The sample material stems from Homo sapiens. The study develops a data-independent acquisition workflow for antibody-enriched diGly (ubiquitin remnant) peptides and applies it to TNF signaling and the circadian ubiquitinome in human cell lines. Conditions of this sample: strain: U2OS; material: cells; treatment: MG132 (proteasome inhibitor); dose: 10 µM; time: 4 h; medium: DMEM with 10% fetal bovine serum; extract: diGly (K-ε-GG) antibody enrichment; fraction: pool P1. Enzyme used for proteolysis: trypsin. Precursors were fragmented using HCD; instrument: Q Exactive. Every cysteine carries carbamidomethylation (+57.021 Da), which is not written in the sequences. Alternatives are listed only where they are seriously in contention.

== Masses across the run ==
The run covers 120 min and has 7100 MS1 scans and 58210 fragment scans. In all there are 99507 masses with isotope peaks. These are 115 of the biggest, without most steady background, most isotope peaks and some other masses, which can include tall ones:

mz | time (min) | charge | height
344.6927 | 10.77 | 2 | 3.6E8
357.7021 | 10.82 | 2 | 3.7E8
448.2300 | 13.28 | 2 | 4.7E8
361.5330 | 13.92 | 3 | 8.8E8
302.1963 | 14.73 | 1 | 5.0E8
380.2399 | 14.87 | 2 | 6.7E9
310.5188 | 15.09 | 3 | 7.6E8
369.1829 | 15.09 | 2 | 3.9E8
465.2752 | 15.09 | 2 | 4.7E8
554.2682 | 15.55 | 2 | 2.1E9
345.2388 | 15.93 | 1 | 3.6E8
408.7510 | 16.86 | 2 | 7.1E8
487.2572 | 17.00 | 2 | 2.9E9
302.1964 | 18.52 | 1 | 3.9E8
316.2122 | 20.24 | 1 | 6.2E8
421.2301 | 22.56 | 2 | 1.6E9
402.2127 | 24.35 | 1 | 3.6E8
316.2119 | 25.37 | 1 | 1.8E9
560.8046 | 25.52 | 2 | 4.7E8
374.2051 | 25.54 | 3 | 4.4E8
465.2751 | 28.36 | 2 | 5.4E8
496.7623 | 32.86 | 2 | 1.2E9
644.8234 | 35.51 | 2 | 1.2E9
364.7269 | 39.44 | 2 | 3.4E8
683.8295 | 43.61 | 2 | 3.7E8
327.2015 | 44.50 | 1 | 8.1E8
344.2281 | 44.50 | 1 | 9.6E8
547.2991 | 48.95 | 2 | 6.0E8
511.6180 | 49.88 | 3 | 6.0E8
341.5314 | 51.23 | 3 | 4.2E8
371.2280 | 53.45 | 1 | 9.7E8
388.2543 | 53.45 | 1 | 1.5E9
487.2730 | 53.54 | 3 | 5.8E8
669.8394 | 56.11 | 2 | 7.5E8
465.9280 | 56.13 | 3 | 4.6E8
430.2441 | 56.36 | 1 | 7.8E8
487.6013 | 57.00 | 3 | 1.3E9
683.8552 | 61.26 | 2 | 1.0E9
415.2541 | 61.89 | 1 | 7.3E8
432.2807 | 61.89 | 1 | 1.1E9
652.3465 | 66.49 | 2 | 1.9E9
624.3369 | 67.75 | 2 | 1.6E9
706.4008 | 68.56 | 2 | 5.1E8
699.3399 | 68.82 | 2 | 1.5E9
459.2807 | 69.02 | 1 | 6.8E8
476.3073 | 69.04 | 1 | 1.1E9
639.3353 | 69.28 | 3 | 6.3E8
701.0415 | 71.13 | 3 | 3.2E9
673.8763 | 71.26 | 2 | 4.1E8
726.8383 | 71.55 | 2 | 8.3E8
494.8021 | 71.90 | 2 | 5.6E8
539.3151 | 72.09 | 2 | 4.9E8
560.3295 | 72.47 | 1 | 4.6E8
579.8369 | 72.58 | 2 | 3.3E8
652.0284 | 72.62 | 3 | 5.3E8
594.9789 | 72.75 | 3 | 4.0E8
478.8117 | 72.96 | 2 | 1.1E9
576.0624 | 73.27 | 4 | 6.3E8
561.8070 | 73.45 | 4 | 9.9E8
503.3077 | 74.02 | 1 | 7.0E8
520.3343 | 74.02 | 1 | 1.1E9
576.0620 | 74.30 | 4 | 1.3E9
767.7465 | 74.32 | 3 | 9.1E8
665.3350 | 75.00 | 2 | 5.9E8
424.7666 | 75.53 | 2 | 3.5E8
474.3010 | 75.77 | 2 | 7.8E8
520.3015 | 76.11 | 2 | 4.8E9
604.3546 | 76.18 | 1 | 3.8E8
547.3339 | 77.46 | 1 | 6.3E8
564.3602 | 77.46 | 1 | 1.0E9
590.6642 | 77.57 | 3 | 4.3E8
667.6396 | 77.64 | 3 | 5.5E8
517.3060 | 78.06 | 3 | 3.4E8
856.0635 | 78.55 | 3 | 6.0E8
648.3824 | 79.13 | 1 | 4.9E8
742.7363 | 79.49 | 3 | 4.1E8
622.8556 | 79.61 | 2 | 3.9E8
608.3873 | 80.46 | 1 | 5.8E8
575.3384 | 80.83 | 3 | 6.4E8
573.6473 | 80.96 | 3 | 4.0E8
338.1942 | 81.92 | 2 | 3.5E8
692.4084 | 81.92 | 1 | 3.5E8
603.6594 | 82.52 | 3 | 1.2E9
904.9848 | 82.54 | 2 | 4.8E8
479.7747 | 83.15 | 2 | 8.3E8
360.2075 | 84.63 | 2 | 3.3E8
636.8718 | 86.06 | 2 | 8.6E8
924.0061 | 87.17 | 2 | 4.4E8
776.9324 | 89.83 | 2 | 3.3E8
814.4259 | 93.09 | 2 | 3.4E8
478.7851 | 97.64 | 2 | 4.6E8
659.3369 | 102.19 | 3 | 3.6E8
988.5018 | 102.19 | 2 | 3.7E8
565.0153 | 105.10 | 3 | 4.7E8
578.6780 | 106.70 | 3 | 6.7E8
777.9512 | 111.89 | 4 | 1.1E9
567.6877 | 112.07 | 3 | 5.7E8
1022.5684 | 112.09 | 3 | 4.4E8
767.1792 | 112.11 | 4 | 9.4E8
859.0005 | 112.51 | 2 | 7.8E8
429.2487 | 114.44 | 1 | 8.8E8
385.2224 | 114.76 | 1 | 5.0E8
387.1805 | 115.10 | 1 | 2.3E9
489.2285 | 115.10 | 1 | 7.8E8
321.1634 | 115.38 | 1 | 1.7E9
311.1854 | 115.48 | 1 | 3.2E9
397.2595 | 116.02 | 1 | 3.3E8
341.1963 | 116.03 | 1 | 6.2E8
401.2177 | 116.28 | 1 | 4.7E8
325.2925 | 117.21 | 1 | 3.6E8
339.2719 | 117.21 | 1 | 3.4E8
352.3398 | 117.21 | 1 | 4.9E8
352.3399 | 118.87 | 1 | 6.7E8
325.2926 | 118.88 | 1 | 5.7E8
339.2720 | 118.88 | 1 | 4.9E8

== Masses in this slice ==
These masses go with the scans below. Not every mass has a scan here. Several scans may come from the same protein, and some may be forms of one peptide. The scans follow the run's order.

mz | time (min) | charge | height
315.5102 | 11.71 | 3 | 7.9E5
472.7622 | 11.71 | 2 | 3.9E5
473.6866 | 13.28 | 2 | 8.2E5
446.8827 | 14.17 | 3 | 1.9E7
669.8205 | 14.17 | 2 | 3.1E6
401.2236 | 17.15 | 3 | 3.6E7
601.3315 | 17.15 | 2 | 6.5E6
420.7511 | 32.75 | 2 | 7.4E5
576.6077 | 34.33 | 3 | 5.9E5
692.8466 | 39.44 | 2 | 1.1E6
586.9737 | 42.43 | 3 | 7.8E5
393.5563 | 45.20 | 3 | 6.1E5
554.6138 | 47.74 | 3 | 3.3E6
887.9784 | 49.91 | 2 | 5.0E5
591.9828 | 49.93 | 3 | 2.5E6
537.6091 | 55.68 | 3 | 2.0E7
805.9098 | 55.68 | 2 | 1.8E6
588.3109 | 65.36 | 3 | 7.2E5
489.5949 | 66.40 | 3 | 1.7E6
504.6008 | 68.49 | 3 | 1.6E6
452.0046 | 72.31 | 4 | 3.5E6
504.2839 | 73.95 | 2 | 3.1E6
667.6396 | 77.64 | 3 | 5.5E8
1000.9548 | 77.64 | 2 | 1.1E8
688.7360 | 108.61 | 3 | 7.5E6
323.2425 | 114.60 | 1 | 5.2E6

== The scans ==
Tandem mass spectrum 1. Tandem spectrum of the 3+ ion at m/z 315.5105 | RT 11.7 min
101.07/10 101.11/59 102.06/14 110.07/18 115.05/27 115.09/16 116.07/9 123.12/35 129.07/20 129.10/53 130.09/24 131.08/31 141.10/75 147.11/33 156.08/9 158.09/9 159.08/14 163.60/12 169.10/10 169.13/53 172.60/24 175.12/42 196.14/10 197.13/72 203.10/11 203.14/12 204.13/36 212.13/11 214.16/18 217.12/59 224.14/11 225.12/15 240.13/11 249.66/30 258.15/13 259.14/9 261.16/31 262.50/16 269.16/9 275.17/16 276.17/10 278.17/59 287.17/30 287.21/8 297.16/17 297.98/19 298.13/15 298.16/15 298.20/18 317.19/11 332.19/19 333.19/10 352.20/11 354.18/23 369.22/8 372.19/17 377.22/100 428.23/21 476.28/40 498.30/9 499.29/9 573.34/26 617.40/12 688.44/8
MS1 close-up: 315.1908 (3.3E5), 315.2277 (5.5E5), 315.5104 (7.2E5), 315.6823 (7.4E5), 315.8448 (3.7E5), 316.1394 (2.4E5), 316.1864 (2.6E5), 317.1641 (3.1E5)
Ranked matches:
- K(gg)EPVTTR (prob. 0.99)
Protein: Keratin, type I cytoskeletal 17 (KRT17, Q04695) (or a close relative), a common contaminant
What each peak is: 377.22 = y3, 278.17 = y5-H2O 2+, 175.12 = y1, 476.28 = y4, 287.17 = y5 2+, 573.34 = y5, 354.18 = b2-H2O, 372.19 = b2, 102.06 = Imm-E, 276.17 = y2, 259.14 = y2-NH3, 158.09 = y1-NH3

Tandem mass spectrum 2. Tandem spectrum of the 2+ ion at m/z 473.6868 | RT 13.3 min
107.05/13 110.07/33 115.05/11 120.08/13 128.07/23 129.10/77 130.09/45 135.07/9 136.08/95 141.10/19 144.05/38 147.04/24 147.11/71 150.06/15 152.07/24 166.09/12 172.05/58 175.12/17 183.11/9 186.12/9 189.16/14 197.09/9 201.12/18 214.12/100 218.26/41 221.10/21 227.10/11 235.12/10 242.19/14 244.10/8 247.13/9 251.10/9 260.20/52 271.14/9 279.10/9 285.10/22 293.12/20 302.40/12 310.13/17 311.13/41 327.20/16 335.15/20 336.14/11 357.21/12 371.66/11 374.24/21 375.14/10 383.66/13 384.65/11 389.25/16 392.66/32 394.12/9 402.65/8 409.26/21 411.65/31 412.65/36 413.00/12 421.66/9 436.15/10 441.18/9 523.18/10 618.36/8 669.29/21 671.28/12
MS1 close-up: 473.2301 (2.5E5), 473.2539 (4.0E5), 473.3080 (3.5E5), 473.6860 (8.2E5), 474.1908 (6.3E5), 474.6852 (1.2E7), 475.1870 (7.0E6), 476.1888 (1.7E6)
Ranked matches: no confident match

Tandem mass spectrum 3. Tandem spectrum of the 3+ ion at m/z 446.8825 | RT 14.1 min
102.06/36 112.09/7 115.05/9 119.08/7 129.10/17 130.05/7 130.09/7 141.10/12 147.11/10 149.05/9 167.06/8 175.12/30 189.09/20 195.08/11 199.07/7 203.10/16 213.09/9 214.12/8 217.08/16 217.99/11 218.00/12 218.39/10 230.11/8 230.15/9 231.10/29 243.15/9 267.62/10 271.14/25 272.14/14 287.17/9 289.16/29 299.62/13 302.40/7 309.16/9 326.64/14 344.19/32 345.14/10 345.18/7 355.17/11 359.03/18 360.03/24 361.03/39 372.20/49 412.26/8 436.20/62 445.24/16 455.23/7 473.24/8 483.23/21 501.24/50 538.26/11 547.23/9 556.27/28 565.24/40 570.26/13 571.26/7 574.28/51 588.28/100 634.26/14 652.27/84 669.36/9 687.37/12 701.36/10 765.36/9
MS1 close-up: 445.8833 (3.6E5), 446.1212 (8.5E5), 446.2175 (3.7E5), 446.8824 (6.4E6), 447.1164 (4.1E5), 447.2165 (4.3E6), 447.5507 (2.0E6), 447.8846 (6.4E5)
Ranked matches:
- TK(gg)TEISEM(ox)NR (prob. 0.99)
Protein: Keratin, type II cytoskeletal 8 (KRT8, P05787) (or a close relative)
What each peak is: 588.28 = y5-CH4SO, 652.27 = y5, 436.20 = y3, 574.28 = b4, 501.24 = y4-CH4SO, 372.20 = y3-CH4SO, 565.24 = y4, 102.06 = Imm-E, 344.19 = b2, 175.12 = y1, 289.16 = y2, 556.27 = b4-H2O, 445.24 = b3, 326.64 = y5 2+, 634.26 = y5-H2O, 272.14 = y2-NH3, 687.37 = b5, 701.36 = y6-CH4SO, 669.36 = b5-H2O, 765.36 = y6, 547.23 = y4-H2O, 214.12 = b3-H2O 2+, 473.24 = int(K(gg)TE), 112.09 = Imm-R-NH3, 455.23 = int(K(gg)TE-H2O)

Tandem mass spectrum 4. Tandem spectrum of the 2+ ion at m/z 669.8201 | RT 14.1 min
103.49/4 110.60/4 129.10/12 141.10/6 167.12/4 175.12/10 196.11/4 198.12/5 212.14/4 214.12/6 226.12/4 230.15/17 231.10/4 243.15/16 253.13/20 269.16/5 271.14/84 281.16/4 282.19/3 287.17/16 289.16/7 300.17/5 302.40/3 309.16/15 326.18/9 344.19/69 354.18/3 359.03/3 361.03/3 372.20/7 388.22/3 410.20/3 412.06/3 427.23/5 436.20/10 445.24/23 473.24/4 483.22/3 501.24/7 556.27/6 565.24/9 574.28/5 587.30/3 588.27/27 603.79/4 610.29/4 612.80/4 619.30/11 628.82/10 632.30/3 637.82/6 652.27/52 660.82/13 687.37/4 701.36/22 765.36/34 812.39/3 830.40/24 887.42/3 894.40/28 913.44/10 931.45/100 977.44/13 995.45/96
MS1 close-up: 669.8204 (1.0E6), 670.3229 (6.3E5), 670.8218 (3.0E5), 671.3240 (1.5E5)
Same neutral mass as scan 3, in a different charge state and at about the same time. Recurring here: scan 3's b4, b5, y1, y2, y3, y4, y5 and y6.
Ranked matches:
- TK(gg)TEISEM(ox)NR (prob. 0.99)
Protein: Keratin, type II cytoskeletal 8 (KRT8, P05787) (or a close relative)
What each peak is: 931.45 = y8-CH4SO, 995.45 = y8, 344.19 = b2, 652.27 = y5, 765.36 = y6, 894.40 = y7, 588.27 = y5-CH4SO, 830.40 = y7-CH4SO, 445.24 = b3, 701.36 = y6-CH4SO, 977.44 = y8-H2O, 660.82 = precursor-H2O 2+, 619.30 = y9 2+, 175.12 = y1, 436.20 = y3, 565.24 = y4, 326.18 = b2-H2O, 372.20 = y3-CH4SO, 501.24 = y4-CH4SO, 289.16 = y2, 637.82 = precursor-CH4SO 2+, 556.27 = b4-H2O, 574.28 = b4, 427.23 = b3-H2O, 231.10 = int(TE), 687.37 = b5, 473.24 = int(K(gg)TE), 610.29 = y9-H2O 2+, 587.30 = y9-CH4SO 2+

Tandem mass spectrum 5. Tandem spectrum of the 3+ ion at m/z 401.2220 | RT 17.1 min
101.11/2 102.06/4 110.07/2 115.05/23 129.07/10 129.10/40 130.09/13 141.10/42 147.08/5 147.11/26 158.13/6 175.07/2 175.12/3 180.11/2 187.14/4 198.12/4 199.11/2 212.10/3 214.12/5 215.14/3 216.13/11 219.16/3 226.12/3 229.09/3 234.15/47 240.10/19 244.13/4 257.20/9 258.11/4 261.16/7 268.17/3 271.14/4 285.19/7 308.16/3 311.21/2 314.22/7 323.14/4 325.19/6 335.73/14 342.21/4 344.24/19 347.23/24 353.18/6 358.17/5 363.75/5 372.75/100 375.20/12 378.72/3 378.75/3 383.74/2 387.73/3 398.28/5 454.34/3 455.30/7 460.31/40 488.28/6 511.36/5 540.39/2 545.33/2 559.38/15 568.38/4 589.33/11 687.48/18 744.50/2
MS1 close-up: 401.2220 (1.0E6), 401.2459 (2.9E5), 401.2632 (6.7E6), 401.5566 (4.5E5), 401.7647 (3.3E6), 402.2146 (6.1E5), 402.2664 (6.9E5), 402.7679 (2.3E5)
Ranked matches:
- EQIK(gg)TLNNK (prob. 0.99)
Protein: Keratin, type II cytoskeletal 8 (KRT8, P05787) (or a close relative)
What each peak is: 129.10 = y1-H2O, 147.11 = y1, 240.10 = b2-H2O, 130.09 = y1-NH3, 375.20 = y3, 589.33 = y5, 261.16 = y2, 488.28 = y4, 353.18 = b3-H2O, 358.17 = y3-NH3, 102.06 = a1, 244.13 = y2-NH3, 258.11 = b2, 101.11 = Imm-K

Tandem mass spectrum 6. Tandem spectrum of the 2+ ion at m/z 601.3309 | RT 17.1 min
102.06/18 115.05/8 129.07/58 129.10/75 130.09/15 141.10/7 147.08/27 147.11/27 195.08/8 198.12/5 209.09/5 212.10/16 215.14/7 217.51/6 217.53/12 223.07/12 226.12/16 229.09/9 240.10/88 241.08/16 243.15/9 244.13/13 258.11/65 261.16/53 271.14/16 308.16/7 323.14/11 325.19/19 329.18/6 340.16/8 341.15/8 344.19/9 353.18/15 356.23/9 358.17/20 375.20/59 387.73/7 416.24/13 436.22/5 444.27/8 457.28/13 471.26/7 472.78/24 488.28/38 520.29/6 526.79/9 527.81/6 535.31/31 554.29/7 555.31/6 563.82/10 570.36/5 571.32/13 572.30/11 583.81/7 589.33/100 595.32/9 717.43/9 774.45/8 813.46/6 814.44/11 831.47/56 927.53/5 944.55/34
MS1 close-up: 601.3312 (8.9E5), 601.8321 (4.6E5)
Same neutral mass as scan 5, in a different charge state and at about the same time. Shared peaks include scan 5's b2, y1, y2, y3, y4 and y5.
Ranked matches:
- EQIK(gg)TLNNK (prob. 0.99)
Protein: Keratin, type II cytoskeletal 8 (KRT8, P05787) (or a close relative)
What each peak is: 589.33 = y5, 240.10 = b2-H2O, 129.10 = y1-H2O, 258.11 = b2, 375.20 = y3, 831.47 = y6, 261.16 = y2, 488.28 = y4, 944.55 = y7, 147.11 = y1, 472.78 = y7 2+, 358.17 = y3-NH3, 102.06 = a1, 241.08 = b2-NH3, 353.18 = b3-H2O, 130.09 = y1-NH3, 457.28 = int(IK(gg)T), 416.24 = y6 2+, 571.32 = y5-H2O, 244.13 = y2-NH3, 814.44 = y6-NH3, 572.30 = y5-NH3, 344.19 = int(K(gg)T), 243.15 = y2-H2O, 595.32 = b4-H2O, 356.23 = int(IK(gg)), 229.09 = int(NN), 471.26 = b7 2+, 215.14 = int(TL), 527.81 = y8-H2O 2+, 329.18 = int(TLN), 813.46 = y6-H2O, 570.36 = int(IK(gg)TL), 927.53 = y7-NH3

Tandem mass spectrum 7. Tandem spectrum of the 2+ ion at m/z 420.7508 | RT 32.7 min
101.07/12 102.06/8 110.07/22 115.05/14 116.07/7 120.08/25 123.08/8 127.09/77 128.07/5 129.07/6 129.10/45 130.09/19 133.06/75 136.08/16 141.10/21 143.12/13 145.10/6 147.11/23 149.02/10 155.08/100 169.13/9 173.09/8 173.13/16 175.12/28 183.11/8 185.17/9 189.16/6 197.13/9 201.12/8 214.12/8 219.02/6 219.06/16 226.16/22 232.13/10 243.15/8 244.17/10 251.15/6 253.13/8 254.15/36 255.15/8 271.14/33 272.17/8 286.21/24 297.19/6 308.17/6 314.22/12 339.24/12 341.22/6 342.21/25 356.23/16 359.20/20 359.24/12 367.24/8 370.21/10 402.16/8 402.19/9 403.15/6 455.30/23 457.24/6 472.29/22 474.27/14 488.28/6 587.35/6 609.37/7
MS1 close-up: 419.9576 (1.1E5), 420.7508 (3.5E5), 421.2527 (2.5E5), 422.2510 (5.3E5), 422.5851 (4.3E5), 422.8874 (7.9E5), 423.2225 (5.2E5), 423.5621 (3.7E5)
Ranked matches: unknown

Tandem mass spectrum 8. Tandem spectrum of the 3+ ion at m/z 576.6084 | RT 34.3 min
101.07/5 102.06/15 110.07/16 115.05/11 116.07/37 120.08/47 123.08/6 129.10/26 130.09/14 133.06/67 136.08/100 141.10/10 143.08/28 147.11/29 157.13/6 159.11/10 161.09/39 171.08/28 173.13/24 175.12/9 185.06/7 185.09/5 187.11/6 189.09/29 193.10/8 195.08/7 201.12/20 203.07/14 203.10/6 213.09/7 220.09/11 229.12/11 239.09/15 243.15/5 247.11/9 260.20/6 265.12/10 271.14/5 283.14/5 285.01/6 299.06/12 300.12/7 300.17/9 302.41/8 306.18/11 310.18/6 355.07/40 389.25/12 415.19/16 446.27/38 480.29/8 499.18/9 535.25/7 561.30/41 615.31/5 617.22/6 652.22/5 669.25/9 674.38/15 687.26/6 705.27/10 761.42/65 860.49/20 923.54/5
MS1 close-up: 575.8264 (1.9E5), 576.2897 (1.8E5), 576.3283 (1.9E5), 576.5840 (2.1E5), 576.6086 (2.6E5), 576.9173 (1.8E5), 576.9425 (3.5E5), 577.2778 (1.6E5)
Ranked matches:
- STETDNGYVSLDGK(gg)K (prob. 0.99)
Protein: Protein PHTF2 (PHTF2, Q8N3S3)
What each peak is: 136.08 = Imm-Y, 761.42 = y6, 561.30 = y4, 161.09 = a2, 446.27 = y3, 147.11 = y1, 189.09 = b2, 171.08 = b2-H2O, 129.10 = y1-H2O, 173.13 = int(SL-CO), 860.49 = y7, 201.12 = int(SL), 415.19 = int(DGK(gg)), 102.06 = Imm-E, 674.38 = y5, 130.09 = y1-NH3, 389.25 = y2, 229.12 = int(LD), 705.27 = b7, 159.11 = int(VS-CO), 300.17 = int(GK(gg)), 300.12 = b3-H2O, 187.11 = int(VS), 687.26 = b7-H2O

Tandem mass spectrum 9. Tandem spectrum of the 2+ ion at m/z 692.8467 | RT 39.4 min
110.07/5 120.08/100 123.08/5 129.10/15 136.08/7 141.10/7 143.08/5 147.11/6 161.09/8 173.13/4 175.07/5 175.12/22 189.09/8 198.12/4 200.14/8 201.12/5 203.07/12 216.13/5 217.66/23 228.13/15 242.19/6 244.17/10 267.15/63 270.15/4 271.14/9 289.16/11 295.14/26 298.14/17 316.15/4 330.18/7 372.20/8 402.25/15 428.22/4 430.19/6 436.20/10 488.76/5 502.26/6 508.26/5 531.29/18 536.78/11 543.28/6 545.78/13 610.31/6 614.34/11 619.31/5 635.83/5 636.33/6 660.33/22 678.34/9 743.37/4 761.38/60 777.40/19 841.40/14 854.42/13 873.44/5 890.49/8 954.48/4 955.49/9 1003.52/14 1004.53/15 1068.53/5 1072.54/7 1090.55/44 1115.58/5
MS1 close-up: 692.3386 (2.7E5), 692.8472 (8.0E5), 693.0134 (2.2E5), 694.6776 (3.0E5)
Ranked matches:
- FFSK(gg)TEELNR (prob. 0.99)
Protein: Keratin, type I cytoskeletal 17 (KRT17, Q04695) (or a close relative), a common contaminant
What each peak is: 120.08 = Imm-F, 267.15 = a2, 761.38 = y6, 1090.55 = y8, 295.14 = b2, 175.12 = y1, 660.33 = y5, 531.29 = y4, 228.13 = int(LN), 402.25 = y3, 1004.53 = y7 isotope, 1003.52 = y7, 545.78 = y8 2+, 289.16 = y2, 536.78 = y8-H2O 2+, 200.14 = int(LN-CO), 330.18 = int(SK(gg)), 1072.54 = y8-H2O, 502.26 = y7 2+, 610.31 = y9-H2O 2+, 619.31 = y9 2+, 743.37 = y6-H2O

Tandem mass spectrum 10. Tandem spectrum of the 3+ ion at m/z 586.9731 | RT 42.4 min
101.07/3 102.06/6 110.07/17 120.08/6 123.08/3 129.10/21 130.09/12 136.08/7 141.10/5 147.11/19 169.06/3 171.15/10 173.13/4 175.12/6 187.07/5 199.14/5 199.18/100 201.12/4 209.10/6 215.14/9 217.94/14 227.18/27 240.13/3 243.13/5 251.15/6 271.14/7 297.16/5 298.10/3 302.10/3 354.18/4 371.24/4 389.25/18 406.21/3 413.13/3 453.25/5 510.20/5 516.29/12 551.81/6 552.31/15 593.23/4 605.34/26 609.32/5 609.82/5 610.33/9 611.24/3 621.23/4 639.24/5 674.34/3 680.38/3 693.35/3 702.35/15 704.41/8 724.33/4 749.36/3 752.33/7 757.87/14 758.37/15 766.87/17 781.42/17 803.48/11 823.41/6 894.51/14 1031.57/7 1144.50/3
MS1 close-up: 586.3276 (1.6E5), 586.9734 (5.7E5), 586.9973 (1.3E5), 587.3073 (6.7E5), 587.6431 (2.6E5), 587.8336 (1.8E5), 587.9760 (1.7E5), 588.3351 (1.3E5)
Ranked matches:
- LLEGEDAHLTQYK(gg)K (prob. 0.99)
Protein: Keratin, type I cytoskeletal 17 (KRT17, Q04695) (or a close relative), a common contaminant
What each peak is: 199.18 = a2, 227.18 = b2, 129.10 = y1-H2O, 147.11 = y1, 389.25 = y2, 110.07 = Imm-H, 766.87 = y12 2+, 781.42 = y5, 758.37 = y12-H2O 2+ isotope, 702.35 = y11 2+, 552.31 = y3, 757.87 = y12-H2O 2+, 894.51 = y6, 516.29 = y7 2+, 130.09 = y1-NH3, 215.14 = int(LT), 136.08 = Imm-Y, 1031.57 = y7, 823.41 = y13 2+, 102.06 = Imm-E, 551.81 = y8 2+, 209.10 = int(AH), 251.15 = int(HL), 243.13 = int(LE), 187.07 = int(EG), 609.82 = y9 2+ isotope, 609.32 = y9 2+, 371.24 = y2-H2O, 302.10 = int(GED), 406.21 = int(YK(gg)), 101.07 = Imm-Q, 680.38 = y4, 693.35 = y11-H2O 2+, 169.06 = int(EG-H2O)

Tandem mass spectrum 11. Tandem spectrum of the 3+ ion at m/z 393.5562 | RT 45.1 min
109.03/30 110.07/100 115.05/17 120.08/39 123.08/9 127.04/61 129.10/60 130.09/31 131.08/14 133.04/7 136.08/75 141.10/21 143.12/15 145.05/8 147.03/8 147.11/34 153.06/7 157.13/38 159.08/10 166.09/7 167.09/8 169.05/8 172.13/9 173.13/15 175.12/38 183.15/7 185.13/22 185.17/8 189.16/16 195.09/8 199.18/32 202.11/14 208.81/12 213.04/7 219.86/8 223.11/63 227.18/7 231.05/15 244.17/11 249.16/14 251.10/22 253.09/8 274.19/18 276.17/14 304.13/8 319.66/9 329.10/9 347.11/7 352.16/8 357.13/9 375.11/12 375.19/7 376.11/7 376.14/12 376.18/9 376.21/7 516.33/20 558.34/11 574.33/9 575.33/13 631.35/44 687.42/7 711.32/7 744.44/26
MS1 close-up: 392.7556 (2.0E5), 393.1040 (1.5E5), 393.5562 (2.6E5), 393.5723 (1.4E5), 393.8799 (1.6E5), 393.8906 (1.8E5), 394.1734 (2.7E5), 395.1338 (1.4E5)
Ranked matches:
- LASYLDK(gg)VR (prob. 0.99)
Protein: Keratin, type I cytoskeletal 17 (KRT17, Q04695) (or a close relative), a common contaminant
What each peak is: 136.08 = Imm-Y, 631.35 = y4, 175.12 = y1, 157.13 = a2, 744.44 = y5, 185.13 = b2, 516.33 = y3, 274.19 = y2, 244.17 = a3

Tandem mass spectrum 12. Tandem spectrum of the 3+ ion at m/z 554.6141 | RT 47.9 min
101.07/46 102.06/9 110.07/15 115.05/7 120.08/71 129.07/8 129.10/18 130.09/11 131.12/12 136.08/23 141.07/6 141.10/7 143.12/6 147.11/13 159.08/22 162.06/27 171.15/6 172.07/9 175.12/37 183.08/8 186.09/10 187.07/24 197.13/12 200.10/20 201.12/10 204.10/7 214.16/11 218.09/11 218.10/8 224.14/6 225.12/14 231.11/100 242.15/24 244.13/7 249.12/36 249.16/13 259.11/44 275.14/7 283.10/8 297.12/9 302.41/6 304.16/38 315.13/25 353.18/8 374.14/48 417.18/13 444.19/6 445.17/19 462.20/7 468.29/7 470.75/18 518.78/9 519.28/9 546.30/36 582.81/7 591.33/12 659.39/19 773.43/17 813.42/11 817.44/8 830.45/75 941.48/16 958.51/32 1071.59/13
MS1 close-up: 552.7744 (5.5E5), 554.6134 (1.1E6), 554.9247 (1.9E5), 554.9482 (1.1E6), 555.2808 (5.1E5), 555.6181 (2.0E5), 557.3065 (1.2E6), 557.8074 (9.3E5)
Ranked matches:
- EFDAQLQGNLK(gg)ER (prob. 0.99)
Protein: DNA repair protein RAD51 homolog 2 (RAD51B, O15315)
What each peak is: 830.45 = y6, 120.08 = Imm-F, 374.14 = b3-H2O, 101.07 = Imm-Q, 259.11 = b2-H2O, 304.16 = y2, 175.12 = y1, 546.30 = y3, 249.12 = a2, 958.51 = y7, 315.13 = int(DAQ), 187.07 = int(DA), 242.15 = int(QL), 159.08 = int(DA-CO), 200.10 = int(AQ), 659.39 = y4, 445.17 = b4-H2O, 470.75 = y7-H2O 2+, 773.43 = y5, 941.48 = y7-NH3, 1071.59 = y8, 591.33 = y9-H2O 2+, 214.16 = int(QL-CO), 813.42 = y6-NH3, 102.06 = a1, 172.07 = int(GN), 462.20 = int(FDAQ)

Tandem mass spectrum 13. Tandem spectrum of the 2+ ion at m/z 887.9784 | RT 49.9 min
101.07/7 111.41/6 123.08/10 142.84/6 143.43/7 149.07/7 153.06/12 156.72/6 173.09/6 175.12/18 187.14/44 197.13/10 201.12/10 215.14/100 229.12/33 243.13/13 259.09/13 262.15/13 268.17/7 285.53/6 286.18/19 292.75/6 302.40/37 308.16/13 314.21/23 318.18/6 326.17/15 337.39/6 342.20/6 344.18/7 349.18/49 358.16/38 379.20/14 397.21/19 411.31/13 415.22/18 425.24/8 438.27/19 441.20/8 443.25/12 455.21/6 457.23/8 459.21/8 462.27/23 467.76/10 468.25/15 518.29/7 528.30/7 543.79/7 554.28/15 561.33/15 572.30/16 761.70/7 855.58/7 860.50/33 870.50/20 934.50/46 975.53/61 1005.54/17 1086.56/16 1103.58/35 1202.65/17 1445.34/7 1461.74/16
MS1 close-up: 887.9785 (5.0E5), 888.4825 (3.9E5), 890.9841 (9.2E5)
Ranked matches:
- TIVEEVQDGK(gg)VISSR selected as M+1 (prob. 0.99)
Protein: Keratin, type I cytoskeletal 17 (KRT17, Q04695) (or a close relative), a common contaminant
What each peak is: 215.14 = b2, 975.53 = y8, 349.18 = y3, 187.14 = a2, 358.16 = int(VEE), 1103.58 = y9, 860.50 = y7, 229.12 = int(VE), 462.27 = y4, 314.21 = b3, 175.12 = y1, 1202.65 = y10, 572.30 = b5, 1086.56 = y9-NH3, 554.28 = b5-H2O, 561.33 = y5, 259.09 = int(EE), 262.15 = y2, 443.25 = b4, 201.12 = int(IS), 197.13 = b2-H2O, 457.23 = int(VEEV), 425.24 = b4-H2O, 101.07 = Imm-Q, 543.79 = y9-NH3 2+, 342.20 = int(IVE)

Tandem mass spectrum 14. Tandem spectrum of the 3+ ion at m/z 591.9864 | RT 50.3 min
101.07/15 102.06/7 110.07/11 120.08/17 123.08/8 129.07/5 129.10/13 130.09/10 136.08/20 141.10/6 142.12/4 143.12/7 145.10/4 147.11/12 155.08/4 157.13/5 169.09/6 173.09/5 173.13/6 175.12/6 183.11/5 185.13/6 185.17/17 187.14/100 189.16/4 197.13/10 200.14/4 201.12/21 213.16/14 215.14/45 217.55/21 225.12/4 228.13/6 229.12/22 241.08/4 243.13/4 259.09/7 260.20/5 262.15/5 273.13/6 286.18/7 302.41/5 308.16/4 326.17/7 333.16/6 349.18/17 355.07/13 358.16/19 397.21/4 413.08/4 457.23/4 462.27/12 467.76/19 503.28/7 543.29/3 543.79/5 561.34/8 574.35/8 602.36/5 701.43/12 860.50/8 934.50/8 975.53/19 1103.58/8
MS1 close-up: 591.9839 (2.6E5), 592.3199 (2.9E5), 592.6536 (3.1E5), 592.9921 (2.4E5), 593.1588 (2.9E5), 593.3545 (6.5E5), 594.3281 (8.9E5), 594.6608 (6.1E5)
Ranked matches:
- TIVEEVQDGK(gg)VISSR (prob. 0.99)
Protein: Keratin, type I cytoskeletal 17 (KRT17, Q04695) (or a close relative), a common contaminant
What each peak is: 187.14 = a2, 215.14 = b2, 975.53 = y8, 358.16 = int(VEE), 349.18 = y3, 101.07 = Imm-Q, 462.27 = y4, 197.13 = b2-H2O, 1103.58 = y9, 860.50 = y7, 561.34 = y5, 102.06 = Imm-E, 175.12 = y1, 543.79 = y9-NH3 2+, 262.15 = y2, 457.23 = int(VEEV), 543.29 = y9-H2O 2+

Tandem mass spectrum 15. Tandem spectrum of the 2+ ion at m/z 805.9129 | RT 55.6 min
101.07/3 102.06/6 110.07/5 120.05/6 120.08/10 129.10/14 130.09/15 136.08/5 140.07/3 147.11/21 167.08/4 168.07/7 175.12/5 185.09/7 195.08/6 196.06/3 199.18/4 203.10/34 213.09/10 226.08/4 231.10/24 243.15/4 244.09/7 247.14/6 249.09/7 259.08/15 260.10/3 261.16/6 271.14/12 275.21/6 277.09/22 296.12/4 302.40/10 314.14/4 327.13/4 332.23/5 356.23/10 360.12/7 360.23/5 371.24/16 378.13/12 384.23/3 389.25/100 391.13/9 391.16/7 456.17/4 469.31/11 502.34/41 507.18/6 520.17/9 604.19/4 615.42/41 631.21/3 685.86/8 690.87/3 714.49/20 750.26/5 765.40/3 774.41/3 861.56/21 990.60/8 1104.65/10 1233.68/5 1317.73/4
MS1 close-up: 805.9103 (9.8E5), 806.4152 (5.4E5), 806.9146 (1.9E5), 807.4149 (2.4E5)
Ranked matches:
- TEM(ox)ENEFVLIK(gg)K (prob. 0.99)
Protein: Keratin, type II cytoskeletal 8 (KRT8, P05787) (or a close relative)
What each peak is: 389.25 = y2, 615.42 = y4, 502.34 = y3, 203.10 = a2, 231.10 = b2, 277.09 = int(EM(ox)), 147.11 = y1, 861.56 = y6, 714.49 = y5, 371.24 = y2-H2O, 259.08 = int(EM(ox)-H2O), 130.09 = y1-NH3, 129.10 = y1-H2O, 378.13 = b3, 469.31 = int(LIK(gg)), 1104.65 = y8, 356.23 = int(IK(gg)), 213.09 = b2-H2O, 120.08 = Imm-F, 391.13 = int(M(ox)EN), 520.17 = int(EM(ox)EN), 990.60 = y7, 360.12 = b3-H2O, 244.09 = int(EN), 391.16 = int(NEF), 249.09 = int(EM(ox)-CO), 247.14 = int(FV), 102.06 = Imm-E, 507.18 = b4, 1233.68 = y9, 750.26 = b6, 360.23 = int(FVL), 314.14 = b3-CH4SO, 604.19 = b5-NH3, 226.08 = int(EN-H2O), 690.87 = y10 2+

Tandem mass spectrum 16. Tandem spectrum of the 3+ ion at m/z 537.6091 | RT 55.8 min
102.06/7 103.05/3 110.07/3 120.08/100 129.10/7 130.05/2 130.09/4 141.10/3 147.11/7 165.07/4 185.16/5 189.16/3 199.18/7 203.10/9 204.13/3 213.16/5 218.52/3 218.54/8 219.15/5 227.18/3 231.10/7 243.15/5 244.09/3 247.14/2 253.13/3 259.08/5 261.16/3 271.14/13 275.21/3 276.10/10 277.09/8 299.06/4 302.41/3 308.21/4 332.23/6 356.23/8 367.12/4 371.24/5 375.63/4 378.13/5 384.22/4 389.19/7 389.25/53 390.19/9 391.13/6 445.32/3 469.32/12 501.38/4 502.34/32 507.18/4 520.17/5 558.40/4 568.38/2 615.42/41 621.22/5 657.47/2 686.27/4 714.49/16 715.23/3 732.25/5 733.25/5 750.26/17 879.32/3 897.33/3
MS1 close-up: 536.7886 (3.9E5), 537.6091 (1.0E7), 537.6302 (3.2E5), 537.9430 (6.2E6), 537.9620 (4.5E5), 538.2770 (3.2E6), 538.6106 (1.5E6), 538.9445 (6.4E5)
The same neutral mass as scan 15, at another charge and at about the same time. Recurring here: scan 15's b3, b4, b6, y1, y2, y3, y4 and y5.
Ranked matches:
- TEM(ox)ENEFVLIK(gg)K (prob. 0.99)
Protein: Keratin, type II cytoskeletal 8 (KRT8, P05787) (or a close relative)
What each peak is: 120.08 = Imm-F, 389.25 = y2, 615.42 = y4, 502.34 = y3, 750.26 = b6, 714.49 = y5, 469.32 = int(LIK(gg)), 203.10 = a2, 277.09 = int(EM(ox)), 356.23 = int(IK(gg)), 129.10 = y1-H2O, 199.18 = int(LI-CO), 102.06 = Imm-E, 147.11 = y1, 231.10 = b2, 391.13 = int(M(ox)EN), 371.24 = y2-H2O, 259.08 = int(EM(ox)-H2O), 219.15 = int(FV-CO), 520.17 = int(EM(ox)EN), 213.16 = int(VL), 185.16 = int(VL-CO), 621.22 = b5, 732.25 = b6-H2O, 378.13 = b3, 507.18 = b4, 130.09 = y1-NH3, 308.21 = y4 2+, 686.27 = b6-CH4SO, 897.33 = b7, 227.18 = int(LI), 244.09 = int(EN), 879.32 = b7-H2O, 247.14 = int(FV), 568.38 = int(VLIK(gg))

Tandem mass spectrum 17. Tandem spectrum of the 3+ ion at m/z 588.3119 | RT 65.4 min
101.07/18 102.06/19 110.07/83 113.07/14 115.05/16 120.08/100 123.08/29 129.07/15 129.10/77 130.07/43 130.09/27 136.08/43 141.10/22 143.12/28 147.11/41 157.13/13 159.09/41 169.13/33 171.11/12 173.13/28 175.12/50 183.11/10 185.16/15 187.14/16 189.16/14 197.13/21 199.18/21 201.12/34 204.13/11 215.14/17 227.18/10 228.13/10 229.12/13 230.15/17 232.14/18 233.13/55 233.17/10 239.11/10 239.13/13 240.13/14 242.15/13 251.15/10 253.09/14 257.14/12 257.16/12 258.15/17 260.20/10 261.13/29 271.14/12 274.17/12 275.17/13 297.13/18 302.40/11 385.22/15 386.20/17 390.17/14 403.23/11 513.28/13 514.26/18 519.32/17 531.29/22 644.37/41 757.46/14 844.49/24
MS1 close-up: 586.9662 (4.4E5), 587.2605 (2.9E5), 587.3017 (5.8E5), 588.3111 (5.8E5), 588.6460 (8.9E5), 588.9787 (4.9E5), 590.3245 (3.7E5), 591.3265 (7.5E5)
Ranked matches:
- M(ox)LETK(gg)WSLLQQQK (prob. 0.99)
Protein: Keratin, type II cytoskeletal 8 (KRT8, P05787) (or a close relative)
What each peak is: 129.10 = y1-H2O, 233.13 = a2, 147.11 = y1, 159.09 = Imm-W, 644.37 = y5, 261.13 = b2, 130.09 = y1-NH3, 844.49 = y7, 531.29 = y4, 197.13 = b2-CH4SO, 102.06 = Imm-E, 514.26 = y4-NH3, 101.07 = Imm-Q, 386.20 = y3-NH3, 258.15 = y2-NH3, 385.22 = y3-H2O, 757.46 = y6, 390.17 = b3, 513.28 = y4-H2O, 275.17 = y2, 257.16 = y2-H2O, 403.23 = y3

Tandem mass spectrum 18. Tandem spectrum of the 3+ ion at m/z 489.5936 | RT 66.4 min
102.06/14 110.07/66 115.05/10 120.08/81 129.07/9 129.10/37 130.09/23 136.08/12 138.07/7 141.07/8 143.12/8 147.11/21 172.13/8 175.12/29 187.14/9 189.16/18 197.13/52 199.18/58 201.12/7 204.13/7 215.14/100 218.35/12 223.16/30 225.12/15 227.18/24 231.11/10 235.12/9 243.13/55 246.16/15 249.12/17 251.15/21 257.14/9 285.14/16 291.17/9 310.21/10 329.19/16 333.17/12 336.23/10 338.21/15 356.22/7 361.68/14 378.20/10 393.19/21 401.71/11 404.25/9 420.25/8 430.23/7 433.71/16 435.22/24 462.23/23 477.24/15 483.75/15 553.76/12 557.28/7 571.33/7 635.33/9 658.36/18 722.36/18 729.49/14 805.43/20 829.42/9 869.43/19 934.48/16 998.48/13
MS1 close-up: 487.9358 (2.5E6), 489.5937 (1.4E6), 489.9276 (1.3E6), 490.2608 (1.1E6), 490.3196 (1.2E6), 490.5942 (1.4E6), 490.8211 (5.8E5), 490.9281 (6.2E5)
Ranked matches:
- ELIIEFSK(gg)M(ox)AR (prob. 0.99)
Protein: Epidermal growth factor receptor (EGFR, P00533)
What each peak is: 215.14 = a2, 120.08 = Imm-F, 243.13 = b2, 175.12 = y1, 435.22 = y6 2+, 393.19 = y3, 805.43 = y6-CH4SO, 869.43 = y6, 658.36 = y5-CH4SO, 722.36 = y5, 934.48 = y7-CH4SO, 329.19 = y3-CH4SO, 225.12 = b2-H2O, 338.21 = b3-H2O, 477.24 = int(FSK(gg)), 246.16 = y2, 361.68 = y5 2+, 102.06 = a1, 998.48 = y7, 635.33 = y4, 356.22 = b3, 571.33 = y4-CH4SO

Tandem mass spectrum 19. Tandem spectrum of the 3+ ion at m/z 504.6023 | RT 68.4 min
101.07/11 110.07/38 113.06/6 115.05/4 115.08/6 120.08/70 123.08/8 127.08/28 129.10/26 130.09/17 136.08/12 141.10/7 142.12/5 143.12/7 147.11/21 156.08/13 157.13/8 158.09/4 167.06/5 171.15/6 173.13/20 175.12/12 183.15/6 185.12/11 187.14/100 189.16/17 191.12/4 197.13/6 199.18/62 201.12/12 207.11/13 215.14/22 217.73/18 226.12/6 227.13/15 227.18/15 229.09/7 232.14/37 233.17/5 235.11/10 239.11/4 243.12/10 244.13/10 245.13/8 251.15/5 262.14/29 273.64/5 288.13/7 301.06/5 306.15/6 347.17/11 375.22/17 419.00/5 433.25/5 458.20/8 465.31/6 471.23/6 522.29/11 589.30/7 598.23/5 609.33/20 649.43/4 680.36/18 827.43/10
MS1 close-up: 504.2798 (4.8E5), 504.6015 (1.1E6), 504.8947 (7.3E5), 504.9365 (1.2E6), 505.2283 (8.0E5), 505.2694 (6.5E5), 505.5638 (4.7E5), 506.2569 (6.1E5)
Ranked matches:
- TLNNK(gg)FASFIDK (prob. 0.99)
Protein: Keratin, type II cytoskeletal 8 (KRT8, P05787) (or a close relative)
What each peak is: 187.14 = a2, 120.08 = Imm-F, 262.14 = y2, 129.10 = y1-H2O, 215.14 = b2, 147.11 = y1, 609.33 = y5, 680.36 = y6, 375.22 = y3, 130.09 = y1-NH3, 522.29 = y4, 244.13 = y2-H2O, 827.43 = y7, 288.13 = int(FAS-H2O), 197.13 = b2-H2O, 471.23 = int(NNK(gg)), 306.15 = int(FAS)

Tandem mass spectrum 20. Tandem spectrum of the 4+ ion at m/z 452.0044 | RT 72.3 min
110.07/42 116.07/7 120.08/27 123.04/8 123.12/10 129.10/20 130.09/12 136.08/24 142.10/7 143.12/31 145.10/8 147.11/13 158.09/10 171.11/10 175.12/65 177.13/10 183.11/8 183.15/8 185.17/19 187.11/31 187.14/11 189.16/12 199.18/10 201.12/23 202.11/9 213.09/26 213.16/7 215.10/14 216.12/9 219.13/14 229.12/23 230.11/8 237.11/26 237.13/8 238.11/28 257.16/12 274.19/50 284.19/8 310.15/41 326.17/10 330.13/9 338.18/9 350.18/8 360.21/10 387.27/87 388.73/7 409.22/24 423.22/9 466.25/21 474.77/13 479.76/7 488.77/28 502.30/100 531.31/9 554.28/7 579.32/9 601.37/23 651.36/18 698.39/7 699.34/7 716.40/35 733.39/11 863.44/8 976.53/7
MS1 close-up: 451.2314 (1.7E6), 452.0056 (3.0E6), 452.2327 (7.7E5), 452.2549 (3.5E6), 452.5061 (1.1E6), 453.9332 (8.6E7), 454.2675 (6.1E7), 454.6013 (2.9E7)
Ranked matches:
- TAHVK(gg)PDLIDVDLVR (prob. 0.99)
Protein: Protein PHTF2 (PHTF2, Q8N3S3)
What each peak is: 502.30 = y4, 387.27 = y3, 175.12 = y1, 274.19 = y2, 110.07 = Imm-H, 310.15 = b3, 716.40 = y6, 187.11 = int(DV-CO), 488.77 = b8 2+, 213.09 = int(PD), 409.22 = b4, 201.12 = int(DL-CO), 229.12 = int(DL), 601.37 = y5, 185.17 = int(LV-CO), 651.36 = b5, 215.10 = int(DV), 257.16 = y2-NH3, 158.09 = y1-NH3, 326.17 = int(PDL), 423.22 = b7-H2O 2+, 330.13 = int(DVD), 237.13 = int(HV), 145.10 = a2, 863.44 = b7, 976.53 = b8, 554.28 = int(PDLID), 698.39 = y6-H2O, 213.16 = int(LV), 479.76 = b8-H2O 2+

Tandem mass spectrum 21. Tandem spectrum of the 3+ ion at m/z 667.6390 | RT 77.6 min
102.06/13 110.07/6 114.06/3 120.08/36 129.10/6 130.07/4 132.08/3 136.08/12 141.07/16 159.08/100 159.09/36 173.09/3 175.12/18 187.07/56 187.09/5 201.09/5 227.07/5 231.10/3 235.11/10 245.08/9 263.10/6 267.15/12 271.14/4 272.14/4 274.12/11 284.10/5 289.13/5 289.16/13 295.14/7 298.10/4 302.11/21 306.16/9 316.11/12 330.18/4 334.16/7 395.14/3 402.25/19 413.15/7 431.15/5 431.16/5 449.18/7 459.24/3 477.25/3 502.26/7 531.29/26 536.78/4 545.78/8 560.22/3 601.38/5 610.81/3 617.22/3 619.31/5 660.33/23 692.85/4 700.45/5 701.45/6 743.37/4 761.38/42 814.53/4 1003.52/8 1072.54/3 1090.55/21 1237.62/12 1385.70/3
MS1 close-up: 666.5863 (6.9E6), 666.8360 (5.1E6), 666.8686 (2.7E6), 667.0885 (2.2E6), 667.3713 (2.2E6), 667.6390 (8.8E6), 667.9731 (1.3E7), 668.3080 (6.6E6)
Compared with scan 9, the neutral mass is about 616.22 Da heavier. Recurring here: scan 9's y4, y5, y6, y7, y7 2+, y8, y8 2+ and y9 2+.
Ranked matches:
- DAEDWFFSK(gg)TEELNR (prob. 0.99)
Protein: Keratin, type I cytoskeletal 17 (KRT17, Q04695) (or a close relative), a common contaminant
What each peak is: 159.08 = a2, 187.07 = b2, 761.38 = y6, 120.08 = Imm-F, 159.09 = Imm-W, 531.29 = y4, 660.33 = y5, 1090.55 = y8, 302.11 = int(DW), 402.25 = y3, 175.12 = y1, 102.06 = Imm-E, 289.16 = y2, 1237.62 = y9, 267.15 = int(FF-CO), 316.11 = b3, 274.12 = int(DW-CO), 235.11 = int(FS), 245.08 = int(ED), 306.16 = int(WF-CO), 545.78 = y8 2+, 1003.52 = y7, 295.14 = int(FF), 502.26 = y7 2+, 334.16 = int(WF), 449.18 = int(DWF), 413.15 = int(EDW-H2O), 431.16 = int(EDW), 227.07 = int(ED-H2O), 619.31 = y9 2+, 201.09 = int(AE), 431.15 = b4, 536.78 = y8-H2O 2+, 298.10 = b3-H2O, 330.18 = int(SK(gg)), 692.85 = y10 2+, 272.14 = y2-NH3, 743.37 = y6-H2O, 173.09 = int(AE-CO), 231.10 = int(TE), 459.24 = int(FSK(gg)-H2O), 477.25 = int(FSK(gg)), 617.22 = b5, 1072.54 = y8-H2O

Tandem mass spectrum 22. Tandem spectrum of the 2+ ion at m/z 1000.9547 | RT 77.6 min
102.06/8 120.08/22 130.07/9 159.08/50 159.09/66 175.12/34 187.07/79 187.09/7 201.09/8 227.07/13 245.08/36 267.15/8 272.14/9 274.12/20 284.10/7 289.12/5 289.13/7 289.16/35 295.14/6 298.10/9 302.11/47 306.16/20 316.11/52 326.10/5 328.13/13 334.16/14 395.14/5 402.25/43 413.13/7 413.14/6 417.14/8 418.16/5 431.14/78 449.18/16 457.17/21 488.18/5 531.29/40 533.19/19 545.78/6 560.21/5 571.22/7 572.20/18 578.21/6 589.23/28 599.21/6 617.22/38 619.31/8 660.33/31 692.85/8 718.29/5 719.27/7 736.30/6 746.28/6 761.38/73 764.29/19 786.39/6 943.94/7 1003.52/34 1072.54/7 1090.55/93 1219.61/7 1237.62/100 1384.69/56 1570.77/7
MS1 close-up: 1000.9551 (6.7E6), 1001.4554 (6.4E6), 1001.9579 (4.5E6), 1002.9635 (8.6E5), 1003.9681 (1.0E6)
Same neutral mass as scan 21, in a different charge state and at about the same time. The peaks in common include scan 21's y5, y6, y7, y8, y8 2+, y9, y9 2+ and y10 2+.
Ranked matches:
- DAEDWFFSK(gg)TEELNR (prob. 0.99)
Protein: Keratin, type I cytoskeletal 17 (KRT17, Q04695) (or a close relative), a common contaminant
What each peak is: 1237.62 = y9, 1090.55 = y8, 187.07 = b2, 431.14 = b4, 761.38 = y6, 159.09 = Imm-W, 1384.69 = y10, 316.11 = b3, 159.08 = a2, 302.11 = int(DW), 402.25 = y3, 531.29 = y4, 617.22 = b5, 245.08 = int(ED), 289.16 = y2, 1003.52 = y7, 175.12 = y1, 660.33 = y5, 589.23 = a5, 120.08 = Imm-F, 306.16 = int(WF-CO), 274.12 = int(DW-CO), 764.29 = b6, 449.18 = int(DWF), 334.16 = int(WF), 227.07 = int(ED-H2O), 298.10 = b3-H2O, 272.14 = y2-NH3, 267.15 = int(FF-CO), 201.09 = int(AE), 102.06 = Imm-E, 692.85 = y10 2+, 619.31 = y9 2+, 1219.61 = y9-H2O, 1570.77 = y11, 413.13 = b4-H2O, 1072.54 = y8-H2O, 746.28 = b6-H2O, 295.14 = int(FF), 599.21 = b5-H2O, 736.30 = a6, 545.78 = y8 2+

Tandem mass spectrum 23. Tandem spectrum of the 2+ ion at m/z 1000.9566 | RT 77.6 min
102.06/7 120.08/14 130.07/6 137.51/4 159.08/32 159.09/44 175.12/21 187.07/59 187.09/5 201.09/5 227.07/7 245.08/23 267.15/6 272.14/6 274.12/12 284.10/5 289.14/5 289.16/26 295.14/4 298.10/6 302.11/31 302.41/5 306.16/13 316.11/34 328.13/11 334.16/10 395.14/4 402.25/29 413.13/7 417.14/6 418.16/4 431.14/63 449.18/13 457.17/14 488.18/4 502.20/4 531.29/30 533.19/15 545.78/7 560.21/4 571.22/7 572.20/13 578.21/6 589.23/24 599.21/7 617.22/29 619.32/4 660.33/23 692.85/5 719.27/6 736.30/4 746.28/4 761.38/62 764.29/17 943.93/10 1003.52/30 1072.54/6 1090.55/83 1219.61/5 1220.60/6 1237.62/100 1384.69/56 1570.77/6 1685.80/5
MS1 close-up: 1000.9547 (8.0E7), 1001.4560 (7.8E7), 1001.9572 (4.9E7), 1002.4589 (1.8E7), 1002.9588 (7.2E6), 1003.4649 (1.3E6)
Same neutral mass as scan 21, in a different charge state and at about the same time. Recurring here: that scan's y5, y6, y7, y8, y8 2+, y9, y9 2+ and y10 2+.
Ranked matches:
- DAEDWFFSK(gg)TEELNR (prob. 0.99)
Protein: Keratin, type I cytoskeletal 17 (KRT17, Q04695) (or a close relative), a common contaminant
What each peak is: 1237.62 = y9, 1090.55 = y8, 431.14 = b4, 761.38 = y6, 187.07 = b2, 1384.69 = y10, 159.09 = Imm-W, 316.11 = b3, 159.08 = a2, 302.11 = int(DW), 531.29 = y4, 1003.52 = y7, 402.25 = y3, 617.22 = b5, 289.16 = y2, 589.23 = a5, 245.08 = int(ED), 660.33 = y5, 175.12 = y1, 764.29 = b6, 120.08 = Imm-F, 306.16 = int(WF-CO), 449.18 = int(DWF), 274.12 = int(DW-CO), 334.16 = int(WF), 227.07 = int(ED-H2O), 599.21 = b5-H2O, 102.06 = Imm-E, 545.78 = y8 2+, 413.13 = b4-H2O, 1072.54 = y8-H2O, 1220.60 = y9-NH3, 298.10 = b3-H2O, 1570.77 = y11, 267.15 = int(FF-CO), 272.14 = y2-NH3, 1219.61 = y9-H2O, 692.85 = y10 2+, 1685.80 = y12, 201.09 = int(AE), 295.14 = int(FF), 736.30 = a6, 619.32 = y9 2+, 746.28 = b6-H2O, 502.20 = int(AEDW)

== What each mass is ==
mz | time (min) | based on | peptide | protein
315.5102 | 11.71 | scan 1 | K(gg)EPVTTR | KRT17 (or a close relative), a contaminant
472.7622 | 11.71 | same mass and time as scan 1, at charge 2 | K(gg)EPVTTR | KRT17 (or a close relative), a contaminant
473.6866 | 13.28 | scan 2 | unknown | -
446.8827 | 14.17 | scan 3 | TK(gg)TEISEM(ox)NR | KRT8 (or a close relative)
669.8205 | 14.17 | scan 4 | TK(gg)TEISEM(ox)NR | KRT8 (or a close relative)
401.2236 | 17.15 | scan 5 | EQIK(gg)TLNNK | KRT8 (or a close relative)
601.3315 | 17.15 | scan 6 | EQIK(gg)TLNNK | KRT8 (or a close relative)
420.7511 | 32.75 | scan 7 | unknown | -
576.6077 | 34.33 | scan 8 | STETDNGYVSLDGK(gg)K | PHTF2
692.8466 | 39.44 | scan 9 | FFSK(gg)TEELNR | KRT17 (or a close relative), a contaminant
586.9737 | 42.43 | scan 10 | LLEGEDAHLTQYK(gg)K | KRT17 (or a close relative), a contaminant
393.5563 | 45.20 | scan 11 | LASYLDK(gg)VR | KRT17 (or a close relative), a contaminant
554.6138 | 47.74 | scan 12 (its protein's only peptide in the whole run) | EFDAQLQGNLK(gg)ER | RAD51B (rests on one peptide)
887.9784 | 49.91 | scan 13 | TIVEEVQDGK(gg)VISSR selected as M+1 | KRT17 (or a close relative), a contaminant
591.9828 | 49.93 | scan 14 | TIVEEVQDGK(gg)VISSR | KRT17 (or a close relative), a contaminant
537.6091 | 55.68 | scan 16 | TEM(ox)ENEFVLIK(gg)K | KRT8 (or a close relative)
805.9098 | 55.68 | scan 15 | TEM(ox)ENEFVLIK(gg)K | KRT8 (or a close relative)
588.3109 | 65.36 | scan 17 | M(ox)LETK(gg)WSLLQQQK | KRT8 (or a close relative)
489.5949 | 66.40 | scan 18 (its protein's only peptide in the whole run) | ELIIEFSK(gg)M(ox)AR | EGFR (rests on one peptide)
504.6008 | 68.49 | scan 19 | TLNNK(gg)FASFIDK | KRT8 (or a close relative)
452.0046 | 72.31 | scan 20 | TAHVK(gg)PDLIDVDLVR | PHTF2
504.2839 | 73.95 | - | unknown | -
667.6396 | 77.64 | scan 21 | DAEDWFFSK(gg)TEELNR | KRT17 (or a close relative), a contaminant
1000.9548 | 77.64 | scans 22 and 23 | DAEDWFFSK(gg)TEELNR | KRT17 (or a close relative), a contaminant
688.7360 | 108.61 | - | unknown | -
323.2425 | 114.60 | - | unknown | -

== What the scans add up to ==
- Scans 1, 9, 10, 11, 13, 14, 21, 22 and 23: 6 peptides of Keratin, type I cytoskeletal 17 (KRT17, Q04695), a common contaminant. These scans cover residues 95-103, 270-284, 387-406 and 410-424 of its 432 residues. 1 of the peptides could also come from a close relative.
- Scans 3, 4, 5, 6, 15, 16, 17 and 19: 5 peptides of Keratin, type II cytoskeletal 8 (KRT8, P05787). These scans cover residues 93-108, 118-130, 187-198 and 303-312 of its 483 residues. 2 of the peptides could also come from a close relative.
- Scans 8 and 20: 2 peptides of Protein PHTF2 (PHTF2, Q8N3S3). These scans cover residues 81-95 and 270-284 of its 785 residues.